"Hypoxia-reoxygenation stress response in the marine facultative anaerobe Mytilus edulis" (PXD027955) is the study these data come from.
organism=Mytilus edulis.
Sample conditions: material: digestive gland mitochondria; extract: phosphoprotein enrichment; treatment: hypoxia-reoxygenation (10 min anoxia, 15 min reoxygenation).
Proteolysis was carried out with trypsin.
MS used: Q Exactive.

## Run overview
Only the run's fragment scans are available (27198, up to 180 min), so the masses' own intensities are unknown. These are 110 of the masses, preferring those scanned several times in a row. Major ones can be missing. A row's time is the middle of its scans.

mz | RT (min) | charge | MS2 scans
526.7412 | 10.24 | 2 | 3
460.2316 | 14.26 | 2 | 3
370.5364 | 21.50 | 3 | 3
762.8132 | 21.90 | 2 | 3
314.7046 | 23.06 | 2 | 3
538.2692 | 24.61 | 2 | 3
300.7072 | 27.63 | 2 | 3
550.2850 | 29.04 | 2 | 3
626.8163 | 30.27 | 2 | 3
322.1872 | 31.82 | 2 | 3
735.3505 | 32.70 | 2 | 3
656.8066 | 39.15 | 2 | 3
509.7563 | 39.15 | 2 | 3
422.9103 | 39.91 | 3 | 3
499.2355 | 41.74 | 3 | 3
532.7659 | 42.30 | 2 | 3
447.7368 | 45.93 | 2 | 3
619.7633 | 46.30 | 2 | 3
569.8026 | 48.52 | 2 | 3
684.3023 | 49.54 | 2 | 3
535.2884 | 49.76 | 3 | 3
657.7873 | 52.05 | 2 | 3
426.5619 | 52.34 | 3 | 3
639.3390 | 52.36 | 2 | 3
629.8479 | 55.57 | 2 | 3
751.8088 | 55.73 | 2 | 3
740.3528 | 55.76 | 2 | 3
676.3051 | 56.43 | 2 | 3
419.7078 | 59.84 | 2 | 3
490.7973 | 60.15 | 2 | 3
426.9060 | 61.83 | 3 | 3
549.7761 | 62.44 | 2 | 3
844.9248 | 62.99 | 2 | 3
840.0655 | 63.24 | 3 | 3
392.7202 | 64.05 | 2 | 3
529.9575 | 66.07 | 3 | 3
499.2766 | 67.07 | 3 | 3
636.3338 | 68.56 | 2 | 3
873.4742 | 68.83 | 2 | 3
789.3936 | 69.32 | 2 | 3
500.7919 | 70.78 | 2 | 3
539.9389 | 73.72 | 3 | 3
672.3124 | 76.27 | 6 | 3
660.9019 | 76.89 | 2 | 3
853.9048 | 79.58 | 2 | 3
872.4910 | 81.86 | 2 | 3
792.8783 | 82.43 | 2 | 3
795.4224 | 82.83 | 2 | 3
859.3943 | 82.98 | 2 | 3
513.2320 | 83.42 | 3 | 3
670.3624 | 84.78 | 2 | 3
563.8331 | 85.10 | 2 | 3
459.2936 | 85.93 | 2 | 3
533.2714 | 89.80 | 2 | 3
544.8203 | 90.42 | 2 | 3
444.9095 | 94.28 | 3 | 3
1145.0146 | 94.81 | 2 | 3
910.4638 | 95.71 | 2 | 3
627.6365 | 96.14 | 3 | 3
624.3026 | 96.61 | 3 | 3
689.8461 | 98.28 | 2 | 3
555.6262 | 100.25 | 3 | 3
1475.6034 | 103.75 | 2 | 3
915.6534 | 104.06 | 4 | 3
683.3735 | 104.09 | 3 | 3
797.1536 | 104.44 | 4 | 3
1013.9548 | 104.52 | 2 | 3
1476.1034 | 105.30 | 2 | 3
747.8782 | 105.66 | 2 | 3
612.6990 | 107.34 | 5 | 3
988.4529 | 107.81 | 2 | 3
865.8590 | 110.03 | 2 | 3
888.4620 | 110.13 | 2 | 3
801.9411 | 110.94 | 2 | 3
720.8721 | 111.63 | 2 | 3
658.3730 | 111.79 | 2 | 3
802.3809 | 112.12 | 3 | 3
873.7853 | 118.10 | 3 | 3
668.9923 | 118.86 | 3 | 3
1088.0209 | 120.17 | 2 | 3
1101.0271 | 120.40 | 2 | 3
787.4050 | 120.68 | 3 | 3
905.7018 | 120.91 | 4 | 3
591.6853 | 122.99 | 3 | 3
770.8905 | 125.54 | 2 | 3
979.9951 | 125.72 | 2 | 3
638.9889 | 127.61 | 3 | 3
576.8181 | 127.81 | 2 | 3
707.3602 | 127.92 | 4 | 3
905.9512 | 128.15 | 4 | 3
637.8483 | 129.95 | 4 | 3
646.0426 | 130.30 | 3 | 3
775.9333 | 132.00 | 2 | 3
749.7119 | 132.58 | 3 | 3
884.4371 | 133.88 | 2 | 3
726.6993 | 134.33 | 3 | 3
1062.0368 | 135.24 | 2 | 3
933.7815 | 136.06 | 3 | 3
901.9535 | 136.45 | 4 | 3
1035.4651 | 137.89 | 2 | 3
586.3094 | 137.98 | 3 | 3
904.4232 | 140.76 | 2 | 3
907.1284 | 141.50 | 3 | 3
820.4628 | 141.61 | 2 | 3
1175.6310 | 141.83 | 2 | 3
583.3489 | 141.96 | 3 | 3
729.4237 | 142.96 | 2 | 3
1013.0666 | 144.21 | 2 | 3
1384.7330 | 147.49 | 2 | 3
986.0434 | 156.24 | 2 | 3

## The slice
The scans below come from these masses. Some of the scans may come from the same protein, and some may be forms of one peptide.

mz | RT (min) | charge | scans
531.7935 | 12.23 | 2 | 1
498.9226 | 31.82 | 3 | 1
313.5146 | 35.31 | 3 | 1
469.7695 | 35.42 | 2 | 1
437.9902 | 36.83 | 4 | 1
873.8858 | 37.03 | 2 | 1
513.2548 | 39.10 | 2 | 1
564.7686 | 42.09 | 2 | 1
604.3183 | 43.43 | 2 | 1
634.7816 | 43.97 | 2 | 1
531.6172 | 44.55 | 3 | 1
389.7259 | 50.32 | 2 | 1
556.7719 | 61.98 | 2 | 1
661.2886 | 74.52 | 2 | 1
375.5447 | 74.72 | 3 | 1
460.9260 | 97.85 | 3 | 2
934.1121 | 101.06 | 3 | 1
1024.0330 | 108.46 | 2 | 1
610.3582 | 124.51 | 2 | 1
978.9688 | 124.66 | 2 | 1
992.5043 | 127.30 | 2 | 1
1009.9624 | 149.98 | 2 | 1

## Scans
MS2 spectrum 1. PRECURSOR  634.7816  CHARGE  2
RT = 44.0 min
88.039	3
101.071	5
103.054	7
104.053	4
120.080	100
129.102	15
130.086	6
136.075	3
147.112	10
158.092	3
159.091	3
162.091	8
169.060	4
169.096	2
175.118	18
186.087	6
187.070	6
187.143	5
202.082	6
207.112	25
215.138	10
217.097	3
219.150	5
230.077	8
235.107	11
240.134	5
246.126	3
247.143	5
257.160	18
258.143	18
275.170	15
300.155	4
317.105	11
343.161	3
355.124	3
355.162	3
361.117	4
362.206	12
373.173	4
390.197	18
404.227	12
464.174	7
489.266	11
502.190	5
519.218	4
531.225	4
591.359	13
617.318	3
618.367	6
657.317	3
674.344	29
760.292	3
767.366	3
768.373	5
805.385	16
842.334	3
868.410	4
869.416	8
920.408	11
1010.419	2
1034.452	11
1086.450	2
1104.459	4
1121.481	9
Assignment: FSNDMGQVDQK (almost certain, 99%)
Protein: ABCC9 (MEDL_63828, A0A8S3VBW3)
Fragment annotation:
| m/z | ion |
|---|---|
| 120.080 | Imm-F |
| 674.344 | y6 |
| 207.112 | a2 |
| 257.160 | y2-H2O |
| 258.143 | y2-NH3 |
| 390.197 | y3 |
| 805.385 | y7 |
| 129.102 | y1-H2O |
| 275.170 | y2 |
| 1034.452 | y9 |
| 235.107 | b2 |
| 920.408 | y8 |
| 317.105 | int(SND) |
| 489.266 | y4 |
| 147.112 | y1 |
| 1121.481 | y10 |
| 230.077 | int(ND) |
| 464.174 | b4 |
| 130.086 | y1-NH3 |
| 186.087 | int(GQ) |
| 202.082 | int(SN) |
| 101.071 | Imm-Q |
| 104.053 | Imm-M |
| 300.155 | y5-H2O 2+ |
| 373.173 | y3-NH3 |
| 361.117 | int(NDM) |
| 657.317 | y6-NH3 |
| 617.318 | y5 |
| 158.092 | int(GQ-CO) |
| 217.097 | b2-H2O |
| 343.161 | int(QVD) |
| 88.039 | Imm-D |

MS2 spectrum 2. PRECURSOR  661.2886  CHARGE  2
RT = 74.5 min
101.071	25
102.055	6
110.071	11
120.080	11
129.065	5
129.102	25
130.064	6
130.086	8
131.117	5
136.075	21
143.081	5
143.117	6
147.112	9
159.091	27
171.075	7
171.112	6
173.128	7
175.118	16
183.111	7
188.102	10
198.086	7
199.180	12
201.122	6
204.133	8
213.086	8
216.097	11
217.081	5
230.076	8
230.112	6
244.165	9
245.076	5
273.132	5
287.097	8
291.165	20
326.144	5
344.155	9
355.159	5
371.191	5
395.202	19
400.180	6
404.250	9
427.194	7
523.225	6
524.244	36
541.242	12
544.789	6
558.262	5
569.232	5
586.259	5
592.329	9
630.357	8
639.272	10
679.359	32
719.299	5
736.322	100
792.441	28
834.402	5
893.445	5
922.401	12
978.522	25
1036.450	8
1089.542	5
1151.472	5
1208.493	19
Assignment: IGDNWPDEGYR (highly likely, 90%)
Protein: B3GALTL (MEDL_43662, A0A8S3TAM0)
Fragment annotation:
| m/z | ion |
|---|---|
| 736.322 | y6 |
| 524.244 | y4 |
| 159.091 | Imm-W |
| 136.075 | Imm-Y |
| 1208.493 | y10 |
| 395.202 | y3 |
| 175.118 | y1 |
| 922.401 | y7 |
| 639.272 | y5 |
| 1036.450 | y8 |
| 213.086 | int(PD) |
| 230.076 | int(DN) |
| 287.097 | int(GDN) |
| 400.180 | b4 |
| 171.112 | b2 |
| 143.117 | a2 |
| 102.055 | Imm-E |
| 217.081 | int(DE-CO) |
| 1151.472 | y9 |
| 719.299 | y6-NH3 |
| 245.076 | int(DE) |
| 586.259 | b5 |
| 558.262 | a5 |
| 569.232 | b5-NH3 |

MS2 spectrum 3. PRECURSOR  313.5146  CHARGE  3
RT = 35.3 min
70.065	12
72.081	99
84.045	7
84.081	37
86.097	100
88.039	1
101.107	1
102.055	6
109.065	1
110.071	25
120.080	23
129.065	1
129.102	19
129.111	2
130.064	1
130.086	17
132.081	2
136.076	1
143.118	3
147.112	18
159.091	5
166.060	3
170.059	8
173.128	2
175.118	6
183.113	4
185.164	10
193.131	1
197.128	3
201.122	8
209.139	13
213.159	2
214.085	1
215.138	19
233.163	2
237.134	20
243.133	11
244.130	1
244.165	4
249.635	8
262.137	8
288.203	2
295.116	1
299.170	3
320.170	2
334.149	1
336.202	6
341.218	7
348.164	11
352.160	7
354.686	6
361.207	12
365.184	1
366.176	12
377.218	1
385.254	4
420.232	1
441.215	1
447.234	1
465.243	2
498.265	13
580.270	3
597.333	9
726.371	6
Assignment: VLEVHVDK (almost certain, 99%)
Protein: DNAJA2 (MEDL_25368, A0A8S3RRR5)
Fragment annotation:
| m/z | ion |
|---|---|
| 86.097 | Imm-L/I |
| 72.081 | Imm-V |
| 84.081 | Imm-K-NH3 |
| 110.071 | Imm-H |
| 237.134 | int(VH) |
| 129.102 | y1-H2O |
| 215.138 | int(LE-CO) |
| 147.112 | y1 |
| 130.086 | y1-NH3 |
| 209.139 | int(VH-CO) |
| 498.265 | y4 |
| 361.207 | y3 |
| 366.176 | int(EVH) |
| 348.164 | int(EVH-H2O) |
| 243.133 | int(LE) |
| 185.164 | a2 |
| 597.333 | y5 |
| 249.635 | y4 2+ |
| 262.137 | y2 |
| 84.045 | Imm-E-H2O |
| 352.160 | int(HVD) |
| 102.055 | Imm-E |
| 726.371 | y6 |
| 336.202 | int(VHV) |
| 354.686 | y6-H2O 2+ |
| 299.170 | y5 2+ |
| 213.159 | b2 |
| 465.243 | int(EVHV) |
| 244.130 | y2-H2O |
| 420.232 | y7 2+ |
| 101.107 | Imm-K |
| 88.039 | Imm-D |

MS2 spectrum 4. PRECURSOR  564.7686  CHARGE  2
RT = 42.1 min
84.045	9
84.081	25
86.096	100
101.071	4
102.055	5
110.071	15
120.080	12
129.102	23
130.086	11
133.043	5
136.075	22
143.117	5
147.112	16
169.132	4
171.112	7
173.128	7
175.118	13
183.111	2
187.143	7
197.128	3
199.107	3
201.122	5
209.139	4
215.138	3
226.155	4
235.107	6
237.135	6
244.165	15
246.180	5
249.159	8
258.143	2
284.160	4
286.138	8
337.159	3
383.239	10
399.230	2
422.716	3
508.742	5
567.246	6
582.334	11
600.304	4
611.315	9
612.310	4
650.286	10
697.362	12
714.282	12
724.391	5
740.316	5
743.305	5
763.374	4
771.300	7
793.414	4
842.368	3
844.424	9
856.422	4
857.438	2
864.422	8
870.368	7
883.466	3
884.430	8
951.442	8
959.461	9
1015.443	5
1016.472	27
Assignment: ISTIM[Oxidation]NYDR (almost certain, 99%)
Protein: ABCC9 (MEDL_63828, A0A8S3VBW3)
Fragment annotation:
| m/z | ion |
|---|---|
| 86.096 | Imm-L/I |
| 136.075 | Imm-Y |
| 175.118 | y1 |
| 714.282 | y5 |
| 650.286 | y5-CH4SO |
| 951.442 | y8-CH4SO |
| 173.128 | a2 |
| 567.246 | y4 |
| 1015.443 | y8 |
| 201.122 | b2 |
| 284.160 | b3-H2O |
| 183.111 | b2-H2O |
Likely co-fragmented peptide: IGDFDAQHVK/2 at m/z 565.29, with y1 147.112, b2 171.112, y2 246.180, b3 286.138, y3 383.239, y5 582.334, y6 697.362, y7 844.424, y9 1016.472

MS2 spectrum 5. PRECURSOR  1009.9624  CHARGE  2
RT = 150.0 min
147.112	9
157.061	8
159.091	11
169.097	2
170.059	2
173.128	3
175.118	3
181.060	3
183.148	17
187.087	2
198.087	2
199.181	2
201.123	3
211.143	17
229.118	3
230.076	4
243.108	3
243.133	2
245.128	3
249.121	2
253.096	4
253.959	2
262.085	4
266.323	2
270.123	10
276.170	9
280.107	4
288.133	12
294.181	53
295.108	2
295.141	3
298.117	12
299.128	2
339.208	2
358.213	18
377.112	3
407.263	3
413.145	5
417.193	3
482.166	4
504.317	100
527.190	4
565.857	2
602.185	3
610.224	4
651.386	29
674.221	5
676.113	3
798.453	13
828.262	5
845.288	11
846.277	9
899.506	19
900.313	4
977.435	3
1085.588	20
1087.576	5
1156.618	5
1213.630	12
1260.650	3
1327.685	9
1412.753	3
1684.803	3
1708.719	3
Assignment: EWDNM[Oxidation]NGAWTFFPIFK (almost certain, 99%)
Protein: B3GALTL (MEDL_43662, A0A8S3TAM0)
Fragment annotation:
| m/z | ion |
|---|---|
| 504.317 | y4 |
| 294.181 | y2 |
| 651.386 | y5 |
| 1085.588 | y8 |
| 899.506 | y7 |
| 358.213 | int(FPI) |
| 183.148 | int(PI-CO) |
| 211.143 | int(PI) |
| 798.453 | y6 |
| 298.117 | b2-H2O |
| 288.133 | a2 |
| 1213.630 | y10 |
| 159.091 | Imm-W |
| 845.288 | b7-H2O |
| 846.277 | b7-NH3 |
| 147.112 | y1 |
| 1327.685 | y11 |
| 276.170 | y2-H2O |
| 1156.618 | y9 |
| 674.221 | b5-H2O |
| 413.145 | b3-H2O |
| 230.076 | int(DN) |
| 527.190 | b4-H2O |
| 262.085 | int(NM[Oxidation]) |
| 1708.719 | b14-NH3 |
| 407.263 | y3 |
| 377.112 | int(DNM[Oxidation]) |
| 245.128 | int(FP) |
| 243.108 | int(NGA) |
| 249.121 | int(TF) |

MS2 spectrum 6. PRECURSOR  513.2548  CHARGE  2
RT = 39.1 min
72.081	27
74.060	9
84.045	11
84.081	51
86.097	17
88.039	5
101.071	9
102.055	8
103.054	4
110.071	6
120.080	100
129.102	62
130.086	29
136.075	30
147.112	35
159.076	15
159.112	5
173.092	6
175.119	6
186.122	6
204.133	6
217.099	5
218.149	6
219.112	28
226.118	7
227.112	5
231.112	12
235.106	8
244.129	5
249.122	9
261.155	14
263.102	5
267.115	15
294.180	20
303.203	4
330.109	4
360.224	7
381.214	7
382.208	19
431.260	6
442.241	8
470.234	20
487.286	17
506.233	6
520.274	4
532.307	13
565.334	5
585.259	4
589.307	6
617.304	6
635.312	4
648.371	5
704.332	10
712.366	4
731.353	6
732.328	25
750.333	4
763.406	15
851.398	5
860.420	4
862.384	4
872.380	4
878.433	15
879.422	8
Assignment: FDSRPEFK (highly likely, 95%)
Protein: B3GALTL (MEDL_43662, A0A8S3TAM0)
Fragment annotation:
| m/z | ion |
|---|---|
| 120.080 | Imm-F |
| 129.102 | y1-H2O |
| 84.081 | Imm-K-NH3 |
| 147.112 | y1 |
| 130.086 | y1-NH3 |
| 732.328 | b6 |
| 294.180 | y2 |
| 470.234 | int(SRPE) |
| 382.208 | y6 2+ |
| 763.406 | y6 |
| 878.433 | y7 |
| 84.045 | Imm-E-H2O |
| 704.332 | a6 |
| 235.106 | a2 |
| 102.055 | Imm-E |
| 506.233 | b4 |
| 88.039 | Imm-D |
| 263.102 | b2 |
| 860.420 | y7-H2O |
| 520.274 | y4 |

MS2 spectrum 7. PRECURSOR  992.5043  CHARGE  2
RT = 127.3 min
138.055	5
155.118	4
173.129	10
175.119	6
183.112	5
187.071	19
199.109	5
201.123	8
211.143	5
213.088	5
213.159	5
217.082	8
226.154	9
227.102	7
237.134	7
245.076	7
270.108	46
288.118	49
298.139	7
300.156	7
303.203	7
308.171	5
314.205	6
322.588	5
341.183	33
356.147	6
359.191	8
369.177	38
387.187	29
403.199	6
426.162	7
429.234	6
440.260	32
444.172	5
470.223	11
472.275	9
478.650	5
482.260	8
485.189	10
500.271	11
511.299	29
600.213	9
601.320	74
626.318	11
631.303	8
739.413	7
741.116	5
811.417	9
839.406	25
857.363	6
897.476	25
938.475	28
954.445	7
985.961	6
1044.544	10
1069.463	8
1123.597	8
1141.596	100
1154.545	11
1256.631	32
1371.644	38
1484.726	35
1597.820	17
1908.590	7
Assignment: ADTVLLDDPFSALDAHVGK (almost certain, 99%)
Protein: ABCC9 (MEDL_63828, A0A8S3VBW3)
Fragment annotation:
| m/z | ion |
|---|---|
| 1141.596 | y11 |
| 288.118 | b3 |
| 270.108 | b3-H2O |
| 1371.644 | y13 |
| 369.177 | b4-H2O |
| 1484.726 | y14 |
| 1256.631 | y12 |
| 440.260 | y4 |
| 511.299 | y5 |
| 387.187 | b4 |
| 897.476 | y9 |
| 187.071 | b2 |
| 1597.820 | y15 |
| 626.318 | y6 |
| 500.271 | b5 |
| 1044.544 | y10 |
| 173.129 | int(TV-CO) |
| 472.275 | a5 |
| 201.123 | int(TV) |
| 631.303 | int(PFSALD) |
| 1123.597 | y11-H2O |
| 359.191 | a4 |
| 482.260 | b5-H2O |
| 217.082 | int(DT) |
| 739.413 | y7 |
| 237.134 | int(HV) |
| 303.203 | y3 |
| 300.156 | int(ALD) |
| 314.205 | int(TVL) |
| 429.234 | int(DTVL) |
| 403.199 | int(PFSA) |
| 213.088 | int(DP) |
| 308.171 | int(AHV) |
| 213.159 | int(VL) |
| 183.112 | int(TV-H2O) |

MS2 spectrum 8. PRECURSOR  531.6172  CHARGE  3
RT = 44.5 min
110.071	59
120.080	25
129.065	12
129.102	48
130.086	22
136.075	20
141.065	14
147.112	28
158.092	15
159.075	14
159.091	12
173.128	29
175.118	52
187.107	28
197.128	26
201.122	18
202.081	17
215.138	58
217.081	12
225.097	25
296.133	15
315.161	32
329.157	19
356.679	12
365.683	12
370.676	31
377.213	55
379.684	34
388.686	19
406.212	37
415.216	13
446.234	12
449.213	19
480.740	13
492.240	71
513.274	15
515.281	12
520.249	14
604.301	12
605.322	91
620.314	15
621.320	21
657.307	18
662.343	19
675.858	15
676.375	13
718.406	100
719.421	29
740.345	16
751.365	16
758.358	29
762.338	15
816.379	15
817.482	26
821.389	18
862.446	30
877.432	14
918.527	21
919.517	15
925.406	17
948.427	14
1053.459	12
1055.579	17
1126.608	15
Assignment: EISHAHTVLIDTTR (almost certain, 99%)
Protein: DNAJC5 (MEDL_24286, A0A8S3RV80)
Fragment annotation:
| m/z | ion |
|---|---|
| 718.406 | y6 |
| 605.322 | y5 |
| 492.240 | y4 |
| 110.071 | Imm-H |
| 215.138 | a2 |
| 377.213 | y3 |
| 175.118 | y1 |
| 379.684 | b7-H2O 2+ |
| 758.358 | b7-H2O |
| 173.128 | int(IS-CO) |
| 817.482 | y7 |
| 225.097 | int(SH) |
| 918.527 | y8 |
| 388.686 | b7 2+ |
| 449.213 | b4-H2O |
| 329.157 | b6-H2O 2+ |
| 657.307 | b6-H2O |
| 201.122 | int(IS) |
| 1055.579 | y9 |
| 1126.608 | y10 |
| 675.858 | y12 2+ |
| 296.133 | int(SHA) |
| 158.092 | y1-NH3 |
| 520.249 | b5-H2O |
| 217.081 | int(DT) |

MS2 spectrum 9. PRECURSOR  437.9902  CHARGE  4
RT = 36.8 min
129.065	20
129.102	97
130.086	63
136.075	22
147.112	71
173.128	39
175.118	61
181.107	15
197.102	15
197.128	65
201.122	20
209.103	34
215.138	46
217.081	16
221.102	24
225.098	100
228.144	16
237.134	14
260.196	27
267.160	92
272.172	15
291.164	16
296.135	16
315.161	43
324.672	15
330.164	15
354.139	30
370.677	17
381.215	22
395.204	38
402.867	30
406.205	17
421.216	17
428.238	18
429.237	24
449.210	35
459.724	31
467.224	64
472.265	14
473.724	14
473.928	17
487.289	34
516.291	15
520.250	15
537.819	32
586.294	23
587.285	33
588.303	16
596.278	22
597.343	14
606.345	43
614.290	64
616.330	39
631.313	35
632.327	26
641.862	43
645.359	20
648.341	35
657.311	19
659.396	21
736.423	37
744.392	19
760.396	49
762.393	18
Assignment: EISHAHTVLIDTTRR (almost certain, 99%)
Protein: DNAJC5 (MEDL_24286, A0A8S3RV80)
Fragment annotation:
| m/z | ion |
|---|---|
| 267.160 | y4 2+ |
| 467.224 | b4 |
| 175.118 | y1 |
| 215.138 | a2 |
| 641.862 | y11 2+ |
| 606.345 | y10 2+ |
| 449.210 | b4-H2O |
| 648.341 | y5 |
| 631.313 | y5-NH3 |
| 487.289 | y8 2+ |
| 537.819 | y9 2+ |
| 381.215 | y6 2+ |
| 657.311 | b6-H2O |
| 744.392 | y6-NH3 |
| 428.238 | y11 3+ |
| 473.928 | y12 3+ |
| 296.135 | int(SHA) |
| 516.291 | y4-NH3 |
| 520.250 | b5-H2O |
| 330.164 | b3 |
| 324.672 | y5 2+ |
| 597.343 | y10-H2O 2+ |

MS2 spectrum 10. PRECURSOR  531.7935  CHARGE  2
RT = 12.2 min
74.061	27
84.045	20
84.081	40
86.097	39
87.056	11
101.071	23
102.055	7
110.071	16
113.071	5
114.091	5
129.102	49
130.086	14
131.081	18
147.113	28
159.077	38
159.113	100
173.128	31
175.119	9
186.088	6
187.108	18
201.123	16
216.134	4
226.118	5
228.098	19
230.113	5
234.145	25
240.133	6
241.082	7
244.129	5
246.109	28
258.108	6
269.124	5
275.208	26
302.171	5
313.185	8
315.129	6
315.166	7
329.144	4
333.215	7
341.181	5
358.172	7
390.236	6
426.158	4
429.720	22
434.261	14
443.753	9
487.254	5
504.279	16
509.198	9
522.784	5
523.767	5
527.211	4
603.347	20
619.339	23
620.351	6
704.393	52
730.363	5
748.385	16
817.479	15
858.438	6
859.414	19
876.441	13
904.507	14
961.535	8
Assignment: TGSLTVNDKK (almost certain, 99%)
Protein: ABCC9 (MEDL_63828, A0A8S3VBW3)
Fragment annotation:
| m/z | ion |
|---|---|
| 704.393 | y6 |
| 129.102 | y1-H2O |
| 84.081 | Imm-K-NH3 |
| 86.097 | Imm-L/I |
| 159.077 | b2 |
| 147.113 | y1 |
| 246.109 | b3 |
| 74.061 | a1 |
| 275.208 | y2 |
| 603.347 | y5 |
| 228.098 | b3-H2O |
| 131.081 | a2 |
| 504.279 | y4 |
| 817.479 | y7 |
| 130.086 | y1-NH3 |
| 904.507 | y8 |
| 87.056 | Imm-N |
| 443.753 | y8-H2O 2+ |
| 961.535 | y9 |
| 315.166 | int(TVN) |
| 358.172 | int(NDK) |
| 390.236 | y3 |
| 341.181 | b4-H2O |
| 522.784 | prec-H2O 2+ |
| 487.254 | y4-NH3 |
| 302.171 | int(SLT) |
| 329.144 | int(VND) |

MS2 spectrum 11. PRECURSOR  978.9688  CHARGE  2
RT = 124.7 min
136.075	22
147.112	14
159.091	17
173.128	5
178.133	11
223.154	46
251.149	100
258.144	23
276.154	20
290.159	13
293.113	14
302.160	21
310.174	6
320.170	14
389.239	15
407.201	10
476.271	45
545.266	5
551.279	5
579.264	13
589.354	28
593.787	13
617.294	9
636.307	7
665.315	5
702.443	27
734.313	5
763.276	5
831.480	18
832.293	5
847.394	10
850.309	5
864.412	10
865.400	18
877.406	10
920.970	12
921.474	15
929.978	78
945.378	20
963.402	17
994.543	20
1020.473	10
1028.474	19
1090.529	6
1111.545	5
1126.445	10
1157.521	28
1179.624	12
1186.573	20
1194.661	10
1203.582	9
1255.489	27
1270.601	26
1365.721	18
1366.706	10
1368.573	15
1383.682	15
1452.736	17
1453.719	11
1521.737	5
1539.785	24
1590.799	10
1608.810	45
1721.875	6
Assignment: HLS[Phospho]SSGNSLYELLSLEK (more likely than not, 75%); HLSS[Phospho]SGNSLYELLSLEK (less likely, 15%); HLSSS[Phospho]GNSLYELLSLEK (less likely, 5%)
Same sequence; the site is what is uncertain.
Protein: DNAJC5 (MEDL_24286, A0A8S3RV80)
Fragment annotation (best match):
| m/z | ion |
|---|---|
| 251.149 | b2 |
| 929.978 | prec-H3PO4 2+ |
| 223.154 | a2 |
| 476.271 | y4 |
| 1608.810 | y15-H3PO4 |
| 589.354 | y5 |
| 1157.521 | b11-H3PO4 |
| 702.443 | y6 |
| 1255.489 | b11 |
| 1270.601 | b12-H3PO4 |
| 1539.785 | y14 |
| 258.144 | y2-H2O |
| 136.075 | Imm-Y |
| 994.543 | y8 |
| 276.154 | y2 |
| 945.378 | b9-H2O |
| 1028.474 | b10-H3PO4 |
| 831.480 | y7 |
| 1365.721 | y12 |
| 963.402 | b9 |
| 1452.736 | y13 |
| 389.239 | y3 |
| 1368.573 | b12 |
| 1383.682 | b13-H3PO4 |
| 320.170 | b3-H3PO4 |
| 147.112 | y1 |
| 293.113 | int(YE) |
| 579.264 | b11-H3PO4 2+ |
| 1194.661 | y10 |
| 1126.445 | b10 |
| 407.201 | b4-H3PO4 |
| 1721.875 | y16-H3PO4 |
| 850.309 | b8 |
| 763.276 | b7 |
| 832.293 | b8-H2O |

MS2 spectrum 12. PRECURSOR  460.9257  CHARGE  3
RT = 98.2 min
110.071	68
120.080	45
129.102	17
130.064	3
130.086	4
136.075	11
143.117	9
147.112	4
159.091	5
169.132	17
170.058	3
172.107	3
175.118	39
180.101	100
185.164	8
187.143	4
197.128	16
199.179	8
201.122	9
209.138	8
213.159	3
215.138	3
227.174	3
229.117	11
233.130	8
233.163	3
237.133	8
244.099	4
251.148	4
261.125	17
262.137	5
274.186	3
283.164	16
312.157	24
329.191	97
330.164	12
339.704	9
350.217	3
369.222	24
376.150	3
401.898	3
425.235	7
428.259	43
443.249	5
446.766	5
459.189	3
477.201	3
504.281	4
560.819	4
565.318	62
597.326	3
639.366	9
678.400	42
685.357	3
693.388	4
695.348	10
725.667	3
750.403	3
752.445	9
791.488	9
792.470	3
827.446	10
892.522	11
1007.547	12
Assignment: LM[Oxidation]LDTILHVPGR (almost certain, 99%)
Protein: ABCC9 (MEDL_63828, A0A8S3VBW3)
Fragment annotation:
| m/z | ion |
|---|---|
| 329.191 | y3 |
| 110.071 | Imm-H |
| 565.318 | y5 |
| 428.259 | y4 |
| 678.400 | y6 |
| 175.118 | y1 |
| 261.125 | b2 |
| 283.164 | y5 2+ |
| 197.128 | b2-CH4SO |
| 330.164 | int(LDT) |
| 1007.547 | y9 |
| 892.522 | y8 |
| 229.117 | int(LD) |
| 791.488 | y7 |
| 201.122 | int(LD-CO) |
| 639.366 | b6-CH4SO |
| 339.704 | y6 2+ |
| 199.179 | int(IL-CO) |
| 209.138 | int(HV-CO) |
| 233.130 | a2 |
| 237.133 | int(HV) |
| 425.235 | b4-CH4SO |
| 443.249 | int(LDTI) |
| 446.766 | y8 2+ |
| 251.148 | int(LH) |
| 560.819 | y10 2+ |
| 187.143 | int(TI-CO) |
| 504.281 | y9 2+ |
| 227.174 | int(IL) |
| 685.357 | b6-H2O |
| 215.138 | int(TI) |
| 376.150 | int(M[Oxidation]LD) |
| 477.201 | int(M[Oxidation]LDT) |
| 350.217 | int(LHV) |

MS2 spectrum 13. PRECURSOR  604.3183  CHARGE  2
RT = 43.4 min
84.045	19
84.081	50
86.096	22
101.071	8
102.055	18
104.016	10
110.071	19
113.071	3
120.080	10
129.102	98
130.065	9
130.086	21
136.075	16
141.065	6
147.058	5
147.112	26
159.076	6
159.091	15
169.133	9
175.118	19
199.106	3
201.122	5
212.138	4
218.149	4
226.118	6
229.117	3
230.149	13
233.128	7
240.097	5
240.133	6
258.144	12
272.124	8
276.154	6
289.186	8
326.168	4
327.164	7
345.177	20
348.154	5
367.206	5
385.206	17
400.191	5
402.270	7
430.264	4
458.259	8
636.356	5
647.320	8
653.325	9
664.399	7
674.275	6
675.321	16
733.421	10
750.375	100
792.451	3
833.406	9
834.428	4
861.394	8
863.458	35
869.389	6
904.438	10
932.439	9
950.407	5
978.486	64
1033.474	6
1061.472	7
Assignment: TKDLPYSVER (almost certain, 99%)
Protein: Large ribosomal subunit protein mL49 (MEDL_61967, A0A8S3UYR2)
Fragment annotation:
| m/z | ion |
|---|---|
| 750.375 | y6 |
| 978.486 | y8 |
| 84.081 | Imm-K-NH3 |
| 863.458 | y7 |
| 86.096 | Imm-L/I |
| 345.177 | b3 |
| 175.118 | y1 |
| 84.045 | Imm-E-H2O |
| 102.055 | Imm-E |
| 136.075 | Imm-Y |
| 230.149 | b2 |
| 653.325 | y5 |
| 458.259 | b4 |
| 327.164 | y5 2+ |
| 348.154 | int(PYS) |
| 212.138 | b2-H2O |
| 430.264 | a4 |
| 326.168 | int(DLP) |
Likely co-fragmented peptide: QRDQFWAEK/2 at m/z 604.29, with y1 147.112, y2 276.154, b3 400.191, b5 675.321, b6 861.394, b7 932.439, b8 1061.472

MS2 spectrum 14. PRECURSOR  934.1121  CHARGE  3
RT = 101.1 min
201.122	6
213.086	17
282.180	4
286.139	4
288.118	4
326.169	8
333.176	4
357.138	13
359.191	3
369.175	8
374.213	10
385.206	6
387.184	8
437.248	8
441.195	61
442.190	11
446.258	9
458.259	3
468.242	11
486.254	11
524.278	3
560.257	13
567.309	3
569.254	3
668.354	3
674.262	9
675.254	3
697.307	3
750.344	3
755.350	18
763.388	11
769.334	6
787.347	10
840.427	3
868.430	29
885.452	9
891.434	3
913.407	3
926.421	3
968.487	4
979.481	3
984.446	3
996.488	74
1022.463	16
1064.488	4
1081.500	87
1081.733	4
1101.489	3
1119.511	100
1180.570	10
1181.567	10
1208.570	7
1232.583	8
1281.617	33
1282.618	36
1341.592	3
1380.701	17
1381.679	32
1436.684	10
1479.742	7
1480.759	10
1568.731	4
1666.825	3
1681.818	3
Assignment: SVIHSC[Carbamidomethyl]ALQPDLDMLPSGDSTEIGEK picked at isotope +1 (almost certain, 99%)
Protein: ABCC9 (MEDL_63828, A0A8S3VBW3)
Fragment annotation:
| m/z | ion |
|---|---|
| 1119.511 | y11 |
| 996.488 | b9 |
| 441.195 | int(PDLD) |
| 868.430 | b8 |
| 755.350 | b7 |
| 1022.463 | y10 |
| 560.257 | y11 2+ |
| 357.138 | int(PSGD) |
| 763.388 | y7 |
| 1436.684 | b13 |
| 1181.567 | a11 M+1 |
| 1180.570 | a11 |
| 446.258 | y4 |
| 369.175 | b7-H2O 2+ |
| 326.169 | int(PDL) |
| 1232.583 | y12 |
| 437.248 | b4 |
| 1208.570 | b11 |
| 333.176 | y3 |
| 282.180 | b3-H2O |
| 968.487 | a9 |
| 524.278 | b5 |
| 1101.489 | y11-H2O |

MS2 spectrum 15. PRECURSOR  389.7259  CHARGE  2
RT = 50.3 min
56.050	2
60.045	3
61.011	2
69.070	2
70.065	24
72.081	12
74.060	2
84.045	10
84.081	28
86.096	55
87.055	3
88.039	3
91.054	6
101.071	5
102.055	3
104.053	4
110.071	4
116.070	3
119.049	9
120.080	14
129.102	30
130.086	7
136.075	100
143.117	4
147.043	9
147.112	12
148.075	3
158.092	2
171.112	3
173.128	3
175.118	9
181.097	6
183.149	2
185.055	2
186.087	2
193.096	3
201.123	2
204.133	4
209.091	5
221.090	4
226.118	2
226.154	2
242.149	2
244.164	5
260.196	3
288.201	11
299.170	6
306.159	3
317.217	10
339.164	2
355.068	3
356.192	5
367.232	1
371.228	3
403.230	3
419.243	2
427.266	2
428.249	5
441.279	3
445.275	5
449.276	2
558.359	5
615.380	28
Assignment: YGLQGLK (almost certain, 99%)
Protein: DNAJA2 (MEDL_25368, A0A8S3RRR5)
Fragment annotation:
| m/z | ion |
|---|---|
| 136.075 | Imm-Y |
| 86.096 | Imm-L/I |
| 129.102 | y1-H2O |
| 615.380 | y6 |
| 84.081 | Imm-K-NH3 |
| 147.112 | y1 |
| 84.045 | Imm-Q-NH3 |
| 317.217 | y3 |
| 130.086 | y1-NH3 |
| 299.170 | int(GLQ) |
| 558.359 | y5 |
| 356.192 | int(GLQG) |
| 428.249 | y4-NH3 |
| 445.275 | y4 |
| 101.071 | Imm-Q |
| 221.090 | b2 |
| 143.117 | int(GL-CO) |
| 171.112 | int(GL) |
| 193.096 | a2 |
| 260.196 | y2 |
| 427.266 | y4-H2O |
| 242.149 | int(LQ) |
| 158.092 | int(QG-CO) |
| 186.087 | int(QG) |

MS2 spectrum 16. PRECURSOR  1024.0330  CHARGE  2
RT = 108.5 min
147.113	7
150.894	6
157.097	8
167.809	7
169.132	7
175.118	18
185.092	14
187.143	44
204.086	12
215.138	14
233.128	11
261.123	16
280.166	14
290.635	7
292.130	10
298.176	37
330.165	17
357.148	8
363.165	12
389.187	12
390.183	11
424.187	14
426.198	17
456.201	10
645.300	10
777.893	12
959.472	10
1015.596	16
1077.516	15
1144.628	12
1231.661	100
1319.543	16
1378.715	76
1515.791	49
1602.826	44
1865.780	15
Assignment: SPIFSHFSETLNGLQTIR (almost certain, 99%)
Protein: ABCC9 (MEDL_63828, A0A8S3VBW3)
Fragment annotation:
| m/z | ion |
|---|---|
| 1231.661 | y11 |
| 1378.715 | y12 |
| 1515.791 | y13 |
| 1602.826 | y14 |
| 187.143 | int(TL-CO) |
| 298.176 | b3 |
| 175.118 | y1 |
| 1015.596 | y9 |
| 185.092 | b2 |
| 280.166 | b3-H2O |
| 215.138 | int(TL) |
| 1144.628 | y10 |
| 157.097 | a2 |

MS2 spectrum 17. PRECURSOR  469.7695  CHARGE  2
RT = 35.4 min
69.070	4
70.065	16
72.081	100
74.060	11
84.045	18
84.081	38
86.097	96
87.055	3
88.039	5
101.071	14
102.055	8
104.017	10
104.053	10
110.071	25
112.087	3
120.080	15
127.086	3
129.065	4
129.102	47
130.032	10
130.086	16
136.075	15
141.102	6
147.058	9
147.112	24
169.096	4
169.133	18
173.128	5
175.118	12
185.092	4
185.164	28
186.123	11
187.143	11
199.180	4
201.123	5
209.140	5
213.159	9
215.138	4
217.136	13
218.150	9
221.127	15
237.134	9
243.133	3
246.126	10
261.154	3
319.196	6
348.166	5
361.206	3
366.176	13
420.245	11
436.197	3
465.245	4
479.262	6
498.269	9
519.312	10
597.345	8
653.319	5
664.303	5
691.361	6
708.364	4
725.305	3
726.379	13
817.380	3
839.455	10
Same neutral mass as scan 3, in a different charge state and at about the same time. Recurring here: scan 3's b2, y1, y3, y4, y5 and y6.
Assignment: VLEVHVDK (almost certain, 99%)
Protein: DNAJA2 (MEDL_25368, A0A8S3RRR5)
Fragment annotation:
| m/z | ion |
|---|---|
| 72.081 | Imm-V |
| 86.097 | Imm-L/I |
| 129.102 | y1-H2O |
| 84.081 | Imm-K-NH3 |
| 185.164 | a2 |
| 110.071 | Imm-H |
| 147.112 | y1 |
| 84.045 | Imm-E-H2O |
| 130.086 | y1-NH3 |
| 726.379 | y6 |
| 366.176 | int(EVH) |
| 839.455 | y7 |
| 213.159 | b2 |
| 237.134 | int(VH) |
| 498.269 | y4 |
| 102.055 | Imm-E |
| 597.345 | y5 |
| 479.262 | int(LEVH) |
| 209.140 | int(VH-CO) |
| 88.039 | Imm-D |
| 348.166 | int(EVH-H2O) |
| 215.138 | int(LE-CO) |
| 465.245 | int(EVHV) |
| 708.364 | y6-H2O |
| 361.206 | y3 |
| 243.133 | int(LE) |

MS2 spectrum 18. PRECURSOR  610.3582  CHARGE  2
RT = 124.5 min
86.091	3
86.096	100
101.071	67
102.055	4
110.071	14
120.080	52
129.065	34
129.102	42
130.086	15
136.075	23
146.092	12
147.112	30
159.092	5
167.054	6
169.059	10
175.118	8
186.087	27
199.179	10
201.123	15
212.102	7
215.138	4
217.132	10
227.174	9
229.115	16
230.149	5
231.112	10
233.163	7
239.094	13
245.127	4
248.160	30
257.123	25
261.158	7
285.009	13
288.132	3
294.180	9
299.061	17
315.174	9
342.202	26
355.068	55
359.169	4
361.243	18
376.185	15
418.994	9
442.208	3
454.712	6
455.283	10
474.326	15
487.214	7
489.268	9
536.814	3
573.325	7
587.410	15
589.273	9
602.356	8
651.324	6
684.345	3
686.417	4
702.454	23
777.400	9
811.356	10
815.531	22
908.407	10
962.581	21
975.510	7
Assignment: AGQFLDILLTK picked at isotope +1 (almost certain, 99%)
Protein: CARD domain-containing protein (MEDL_3203, A0A8S3PVS4)
Fragment annotation:
| m/z | ion |
|---|---|
| 86.096 | Imm-L/I |
| 101.071 | a2 |
| 120.080 | Imm-F |
| 129.102 | y1-H2O |
| 129.065 | b2 |
| 147.112 | y1 |
| 248.160 | y2 |
| 186.087 | int(GQ) |
| 342.202 | int(LDI) |
| 257.123 | b3 |
| 962.581 | y8 |
| 361.243 | y3 |
| 229.115 | int(LD) |
| 130.086 | y1-NH3 |
| 587.410 | y5 |
| 474.326 | y4 |
| 201.123 | int(LD-CO) |
| 376.185 | int(FLD) |
| 455.283 | int(LDIL) |
| 199.179 | int(IL-CO) |
| 227.174 | int(IL) |
| 489.268 | int(FLDI) |
| 233.163 | int(FL-CO) |
| 261.158 | int(FL) |
| 230.149 | y2-H2O |
| 215.138 | int(LT) |

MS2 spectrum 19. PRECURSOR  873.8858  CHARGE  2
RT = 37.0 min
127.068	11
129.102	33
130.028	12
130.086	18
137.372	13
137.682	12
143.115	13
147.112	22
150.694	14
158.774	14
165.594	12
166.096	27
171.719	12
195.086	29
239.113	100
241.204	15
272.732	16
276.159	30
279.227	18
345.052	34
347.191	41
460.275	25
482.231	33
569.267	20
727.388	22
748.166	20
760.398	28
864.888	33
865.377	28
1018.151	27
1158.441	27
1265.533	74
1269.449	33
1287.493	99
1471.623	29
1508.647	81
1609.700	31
Assignment: HTSGVSTEDEDEIAEK (almost certain, 99%)
Protein: ABCC9 (MEDL_63828, A0A8S3VBW3)
Fragment annotation:
| m/z | ion |
|---|---|
| 239.113 | b2 |
| 1287.493 | b12 |
| 1508.647 | y14 |
| 1265.533 | y11 |
| 347.191 | y3 |
| 864.888 | prec-H2O 2+ |
| 129.102 | y1-H2O |
| 482.231 | b5 |
| 1609.700 | y15 |
| 276.159 | y2 |
| 1471.623 | b14 |
| 865.377 | prec-NH3 2+ |
| 1158.441 | b11 |
| 460.275 | y4 |
| 147.112 | y1 |
| 569.267 | b6 |
| 130.086 | y1-NH3 |

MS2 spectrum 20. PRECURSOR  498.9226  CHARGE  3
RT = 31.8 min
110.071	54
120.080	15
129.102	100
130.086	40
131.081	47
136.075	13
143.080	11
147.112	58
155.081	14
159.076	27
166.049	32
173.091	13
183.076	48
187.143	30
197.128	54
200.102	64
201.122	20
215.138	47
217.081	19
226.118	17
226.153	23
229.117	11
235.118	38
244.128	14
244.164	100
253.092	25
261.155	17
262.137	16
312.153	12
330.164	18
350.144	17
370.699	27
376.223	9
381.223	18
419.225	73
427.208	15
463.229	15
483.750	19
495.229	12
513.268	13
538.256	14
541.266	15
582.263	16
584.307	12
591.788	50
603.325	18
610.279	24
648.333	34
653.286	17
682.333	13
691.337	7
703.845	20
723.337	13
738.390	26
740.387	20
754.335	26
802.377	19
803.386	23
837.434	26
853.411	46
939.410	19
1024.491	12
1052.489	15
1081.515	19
Assignment: AQLTDIDKNDHPK (almost certain, 99%)
Protein: B3GALTL (MEDL_43662, A0A8S3TAM0)
Fragment annotation:
| m/z | ion |
|---|---|
| 129.102 | y1-H2O |
| 244.164 | y2 |
| 200.102 | b2 |
| 147.112 | y1 |
| 110.071 | Imm-H |
| 591.788 | y10 2+ |
| 183.076 | b2-NH3 |
| 853.411 | y7 |
| 130.086 | y1-NH3 |
| 648.333 | y11 2+ |
| 738.390 | y6 |
| 226.153 | y2-H2O |
| 703.845 | y12-NH3 2+ |
| 1081.515 | y9 |
| 483.750 | y8 2+ |
| 330.164 | int(LTD) |
| 381.223 | y3 |
| 350.144 | int(DHP) |
| 541.266 | y9 2+ |
| 427.208 | y7 2+ |
| 495.229 | int(KNDH) |
| 312.153 | int(LTD-H2O) |

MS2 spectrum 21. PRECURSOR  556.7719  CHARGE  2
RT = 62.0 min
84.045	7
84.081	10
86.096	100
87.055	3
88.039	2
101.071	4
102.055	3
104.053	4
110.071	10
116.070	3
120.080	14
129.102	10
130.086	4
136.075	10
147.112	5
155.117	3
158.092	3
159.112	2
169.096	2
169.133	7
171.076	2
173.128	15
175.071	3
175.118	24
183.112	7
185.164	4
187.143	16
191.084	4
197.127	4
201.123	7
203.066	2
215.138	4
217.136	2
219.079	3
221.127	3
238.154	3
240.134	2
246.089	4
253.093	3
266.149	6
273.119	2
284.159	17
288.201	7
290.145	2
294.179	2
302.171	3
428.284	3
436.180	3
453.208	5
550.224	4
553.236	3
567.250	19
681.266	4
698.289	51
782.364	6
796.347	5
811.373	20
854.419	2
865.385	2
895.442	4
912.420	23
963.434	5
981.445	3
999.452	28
Against scan 4, the neutral mass is about 15.99 Da lighter. The peaks in common include that scan's b2, y1 and y4. Shifted by that mass: that scan's y5 to 698.289, y8 to 999.452.
Assignment: ISTIMNYDR (almost certain, 99%)
Protein: ABCC9 (MEDL_63828, A0A8S3VBW3)
Fragment annotation:
| m/z | ion |
|---|---|
| 86.096 | Imm-L/I |
| 698.289 | y5 |
| 999.452 | y8 |
| 175.118 | y1 |
| 912.420 | y7 |
| 811.373 | y6 |
| 567.250 | y4 |
| 284.159 | b3-H2O |
| 187.143 | int(TI-CO) |
| 173.128 | a2 |
| 136.075 | Imm-Y |
| 183.112 | b2-H2O |
| 201.123 | b2 |
| 453.208 | y3 |
| 550.224 | y4-NH3 |
| 215.138 | int(TI) |
| 197.127 | int(TI-H2O) |
| 246.089 | int(MN) |
| 681.266 | y5-NH3 |
| 104.053 | Imm-M |
| 158.092 | y1-NH3 |
| 302.171 | b3 |
| 981.445 | y8-H2O |
| 87.055 | Imm-N |
| 436.180 | y3-NH3 |
| 273.119 | y2-NH3 |
| 290.145 | y2 |
| 88.039 | Imm-D |

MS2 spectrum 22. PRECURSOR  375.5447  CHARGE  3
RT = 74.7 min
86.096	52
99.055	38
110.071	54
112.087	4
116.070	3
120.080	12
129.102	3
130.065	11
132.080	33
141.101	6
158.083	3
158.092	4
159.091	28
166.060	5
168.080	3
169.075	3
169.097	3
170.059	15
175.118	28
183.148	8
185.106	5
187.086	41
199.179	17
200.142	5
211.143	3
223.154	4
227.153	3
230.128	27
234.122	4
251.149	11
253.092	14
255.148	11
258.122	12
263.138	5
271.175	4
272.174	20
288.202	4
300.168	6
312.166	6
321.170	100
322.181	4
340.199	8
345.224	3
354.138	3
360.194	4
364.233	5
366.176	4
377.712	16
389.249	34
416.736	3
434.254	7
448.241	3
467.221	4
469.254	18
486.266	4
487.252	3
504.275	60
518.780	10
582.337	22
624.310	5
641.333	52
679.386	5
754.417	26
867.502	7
Assignment: AWLLHDTLR (almost certain, 99%)
Protein: ABCC9 (MEDL_63828, A0A8S3VBW3)
Fragment annotation:
| m/z | ion |
|---|---|
| 321.170 | y5 2+ |
| 504.275 | y4 |
| 110.071 | Imm-H |
| 86.096 | Imm-L/I |
| 641.333 | y5 |
| 389.249 | y3 |
| 159.091 | Imm-W |
| 175.118 | y1 |
| 230.128 | a2 |
| 754.417 | y6 |
| 272.174 | int(WL-CO) |
| 377.712 | y6 2+ |
| 253.092 | int(HD) |
| 258.122 | b2 |
| 251.149 | int(LH) |
| 518.780 | y8-NH3 2+ |
| 434.254 | y7 2+ |
| 867.502 | y7 |
| 300.168 | int(WL) |
| 312.166 | y5-H2O 2+ |
| 364.233 | int(LLH) |
| 624.310 | y5-NH3 |
| 223.154 | int(LH-CO) |
| 288.202 | y2 |
| 366.176 | int(LHD) |
| 158.092 | y1-NH3 |
| 271.175 | y2-NH3 |
| 112.087 | Imm-R-NH3 |
| 467.221 | int(LHDT) |
| 486.266 | y4-H2O |
| 354.138 | int(HDT) |
| 487.252 | y4-NH3 |

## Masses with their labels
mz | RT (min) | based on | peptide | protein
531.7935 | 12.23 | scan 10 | TGSLTVNDKK | ABCC9 (A0A8S3VBW3)
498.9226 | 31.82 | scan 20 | AQLTDIDKNDHPK | B3GALTL (A0A8S3TAM0)
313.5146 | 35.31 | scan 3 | VLEVHVDK | DNAJA2 (A0A8S3RRR5)
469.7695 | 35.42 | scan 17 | VLEVHVDK | DNAJA2 (A0A8S3RRR5)
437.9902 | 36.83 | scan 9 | EISHAHTVLIDTTRR | DNAJC5 (A0A8S3RV80)
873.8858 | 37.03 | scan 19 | HTSGVSTEDEDEIAEK | ABCC9 (A0A8S3VBW3)
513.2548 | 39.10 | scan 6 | FDSRPEFK | B3GALTL (A0A8S3TAM0)
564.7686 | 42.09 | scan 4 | ISTIM[Oxidation]NYDR | ABCC9 (A0A8S3VBW3)
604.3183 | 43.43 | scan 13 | TKDLPYSVER | Large ribosomal subunit protein mL49 (A0A8S3UYR2)
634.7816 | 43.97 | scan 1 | FSNDMGQVDQK | ABCC9 (A0A8S3VBW3)
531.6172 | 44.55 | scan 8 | EISHAHTVLIDTTR | DNAJC5 (A0A8S3RV80)
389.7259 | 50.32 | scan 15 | YGLQGLK | DNAJA2 (A0A8S3RRR5)
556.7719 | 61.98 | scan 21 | ISTIMNYDR | ABCC9 (A0A8S3VBW3)
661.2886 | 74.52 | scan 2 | IGDNWPDEGYR | B3GALTL (A0A8S3TAM0)
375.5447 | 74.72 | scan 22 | AWLLHDTLR | ABCC9 (A0A8S3VBW3)
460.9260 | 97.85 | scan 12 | LM[Oxidation]LDTILHVPGR | ABCC9 (A0A8S3VBW3)
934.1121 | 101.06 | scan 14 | SVIHSC[Carbamidomethyl]ALQPDLDMLPSGDSTEIGEK picked at isotope +1 | ABCC9 (A0A8S3VBW3)
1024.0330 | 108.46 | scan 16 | SPIFSHFSETLNGLQTIR | ABCC9 (A0A8S3VBW3)
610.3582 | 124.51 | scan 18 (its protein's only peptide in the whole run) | AGQFLDILLTK picked at isotope +1 | CARD domain-containing protein (A0A8S3PVS4) (rests on one peptide)
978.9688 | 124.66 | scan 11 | HLS[Phospho]SSGNSLYELLSLEK (site uncertain) | DNAJC5 (A0A8S3RV80)
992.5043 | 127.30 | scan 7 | ADTVLLDDPFSALDAHVGK | ABCC9 (A0A8S3VBW3)
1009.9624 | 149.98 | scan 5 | EWDNM[Oxidation]NGAWTFFPIFK | B3GALTL (A0A8S3TAM0)

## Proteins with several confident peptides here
- Scans 1, 4, 7, 10, 12, 14, 16, 19, 21 and 22: 9 peptides of ABCC9 (MEDL_63828, A0A8S3VBW3). These scans cover residues 651-660, 668-683, 767-775, 791-816, 838-856, 1140-1151, 1165-1175, 1238-1255 and 1578-1586 of its 1622 residues.
- Scans 2, 5, 6 and 20: 4 peptides of B3GALTL (MEDL_43662, A0A8S3TAM0). These scans cover residues 69-81, 88-103, 193-203 and 316-323 of its 480 residues.
- Scans 3, 15 and 17: 2 peptides of DNAJA2 (MEDL_25368, A0A8S3RRR5). These scans cover residues 66-72 and 219-226 of its 414 residues.
- Scans 8, 9 and 11: 3 peptides of DNAJC5 (MEDL_24286, A0A8S3RV80). These scans cover residues 6-22 and 57-71 of its 213 residues.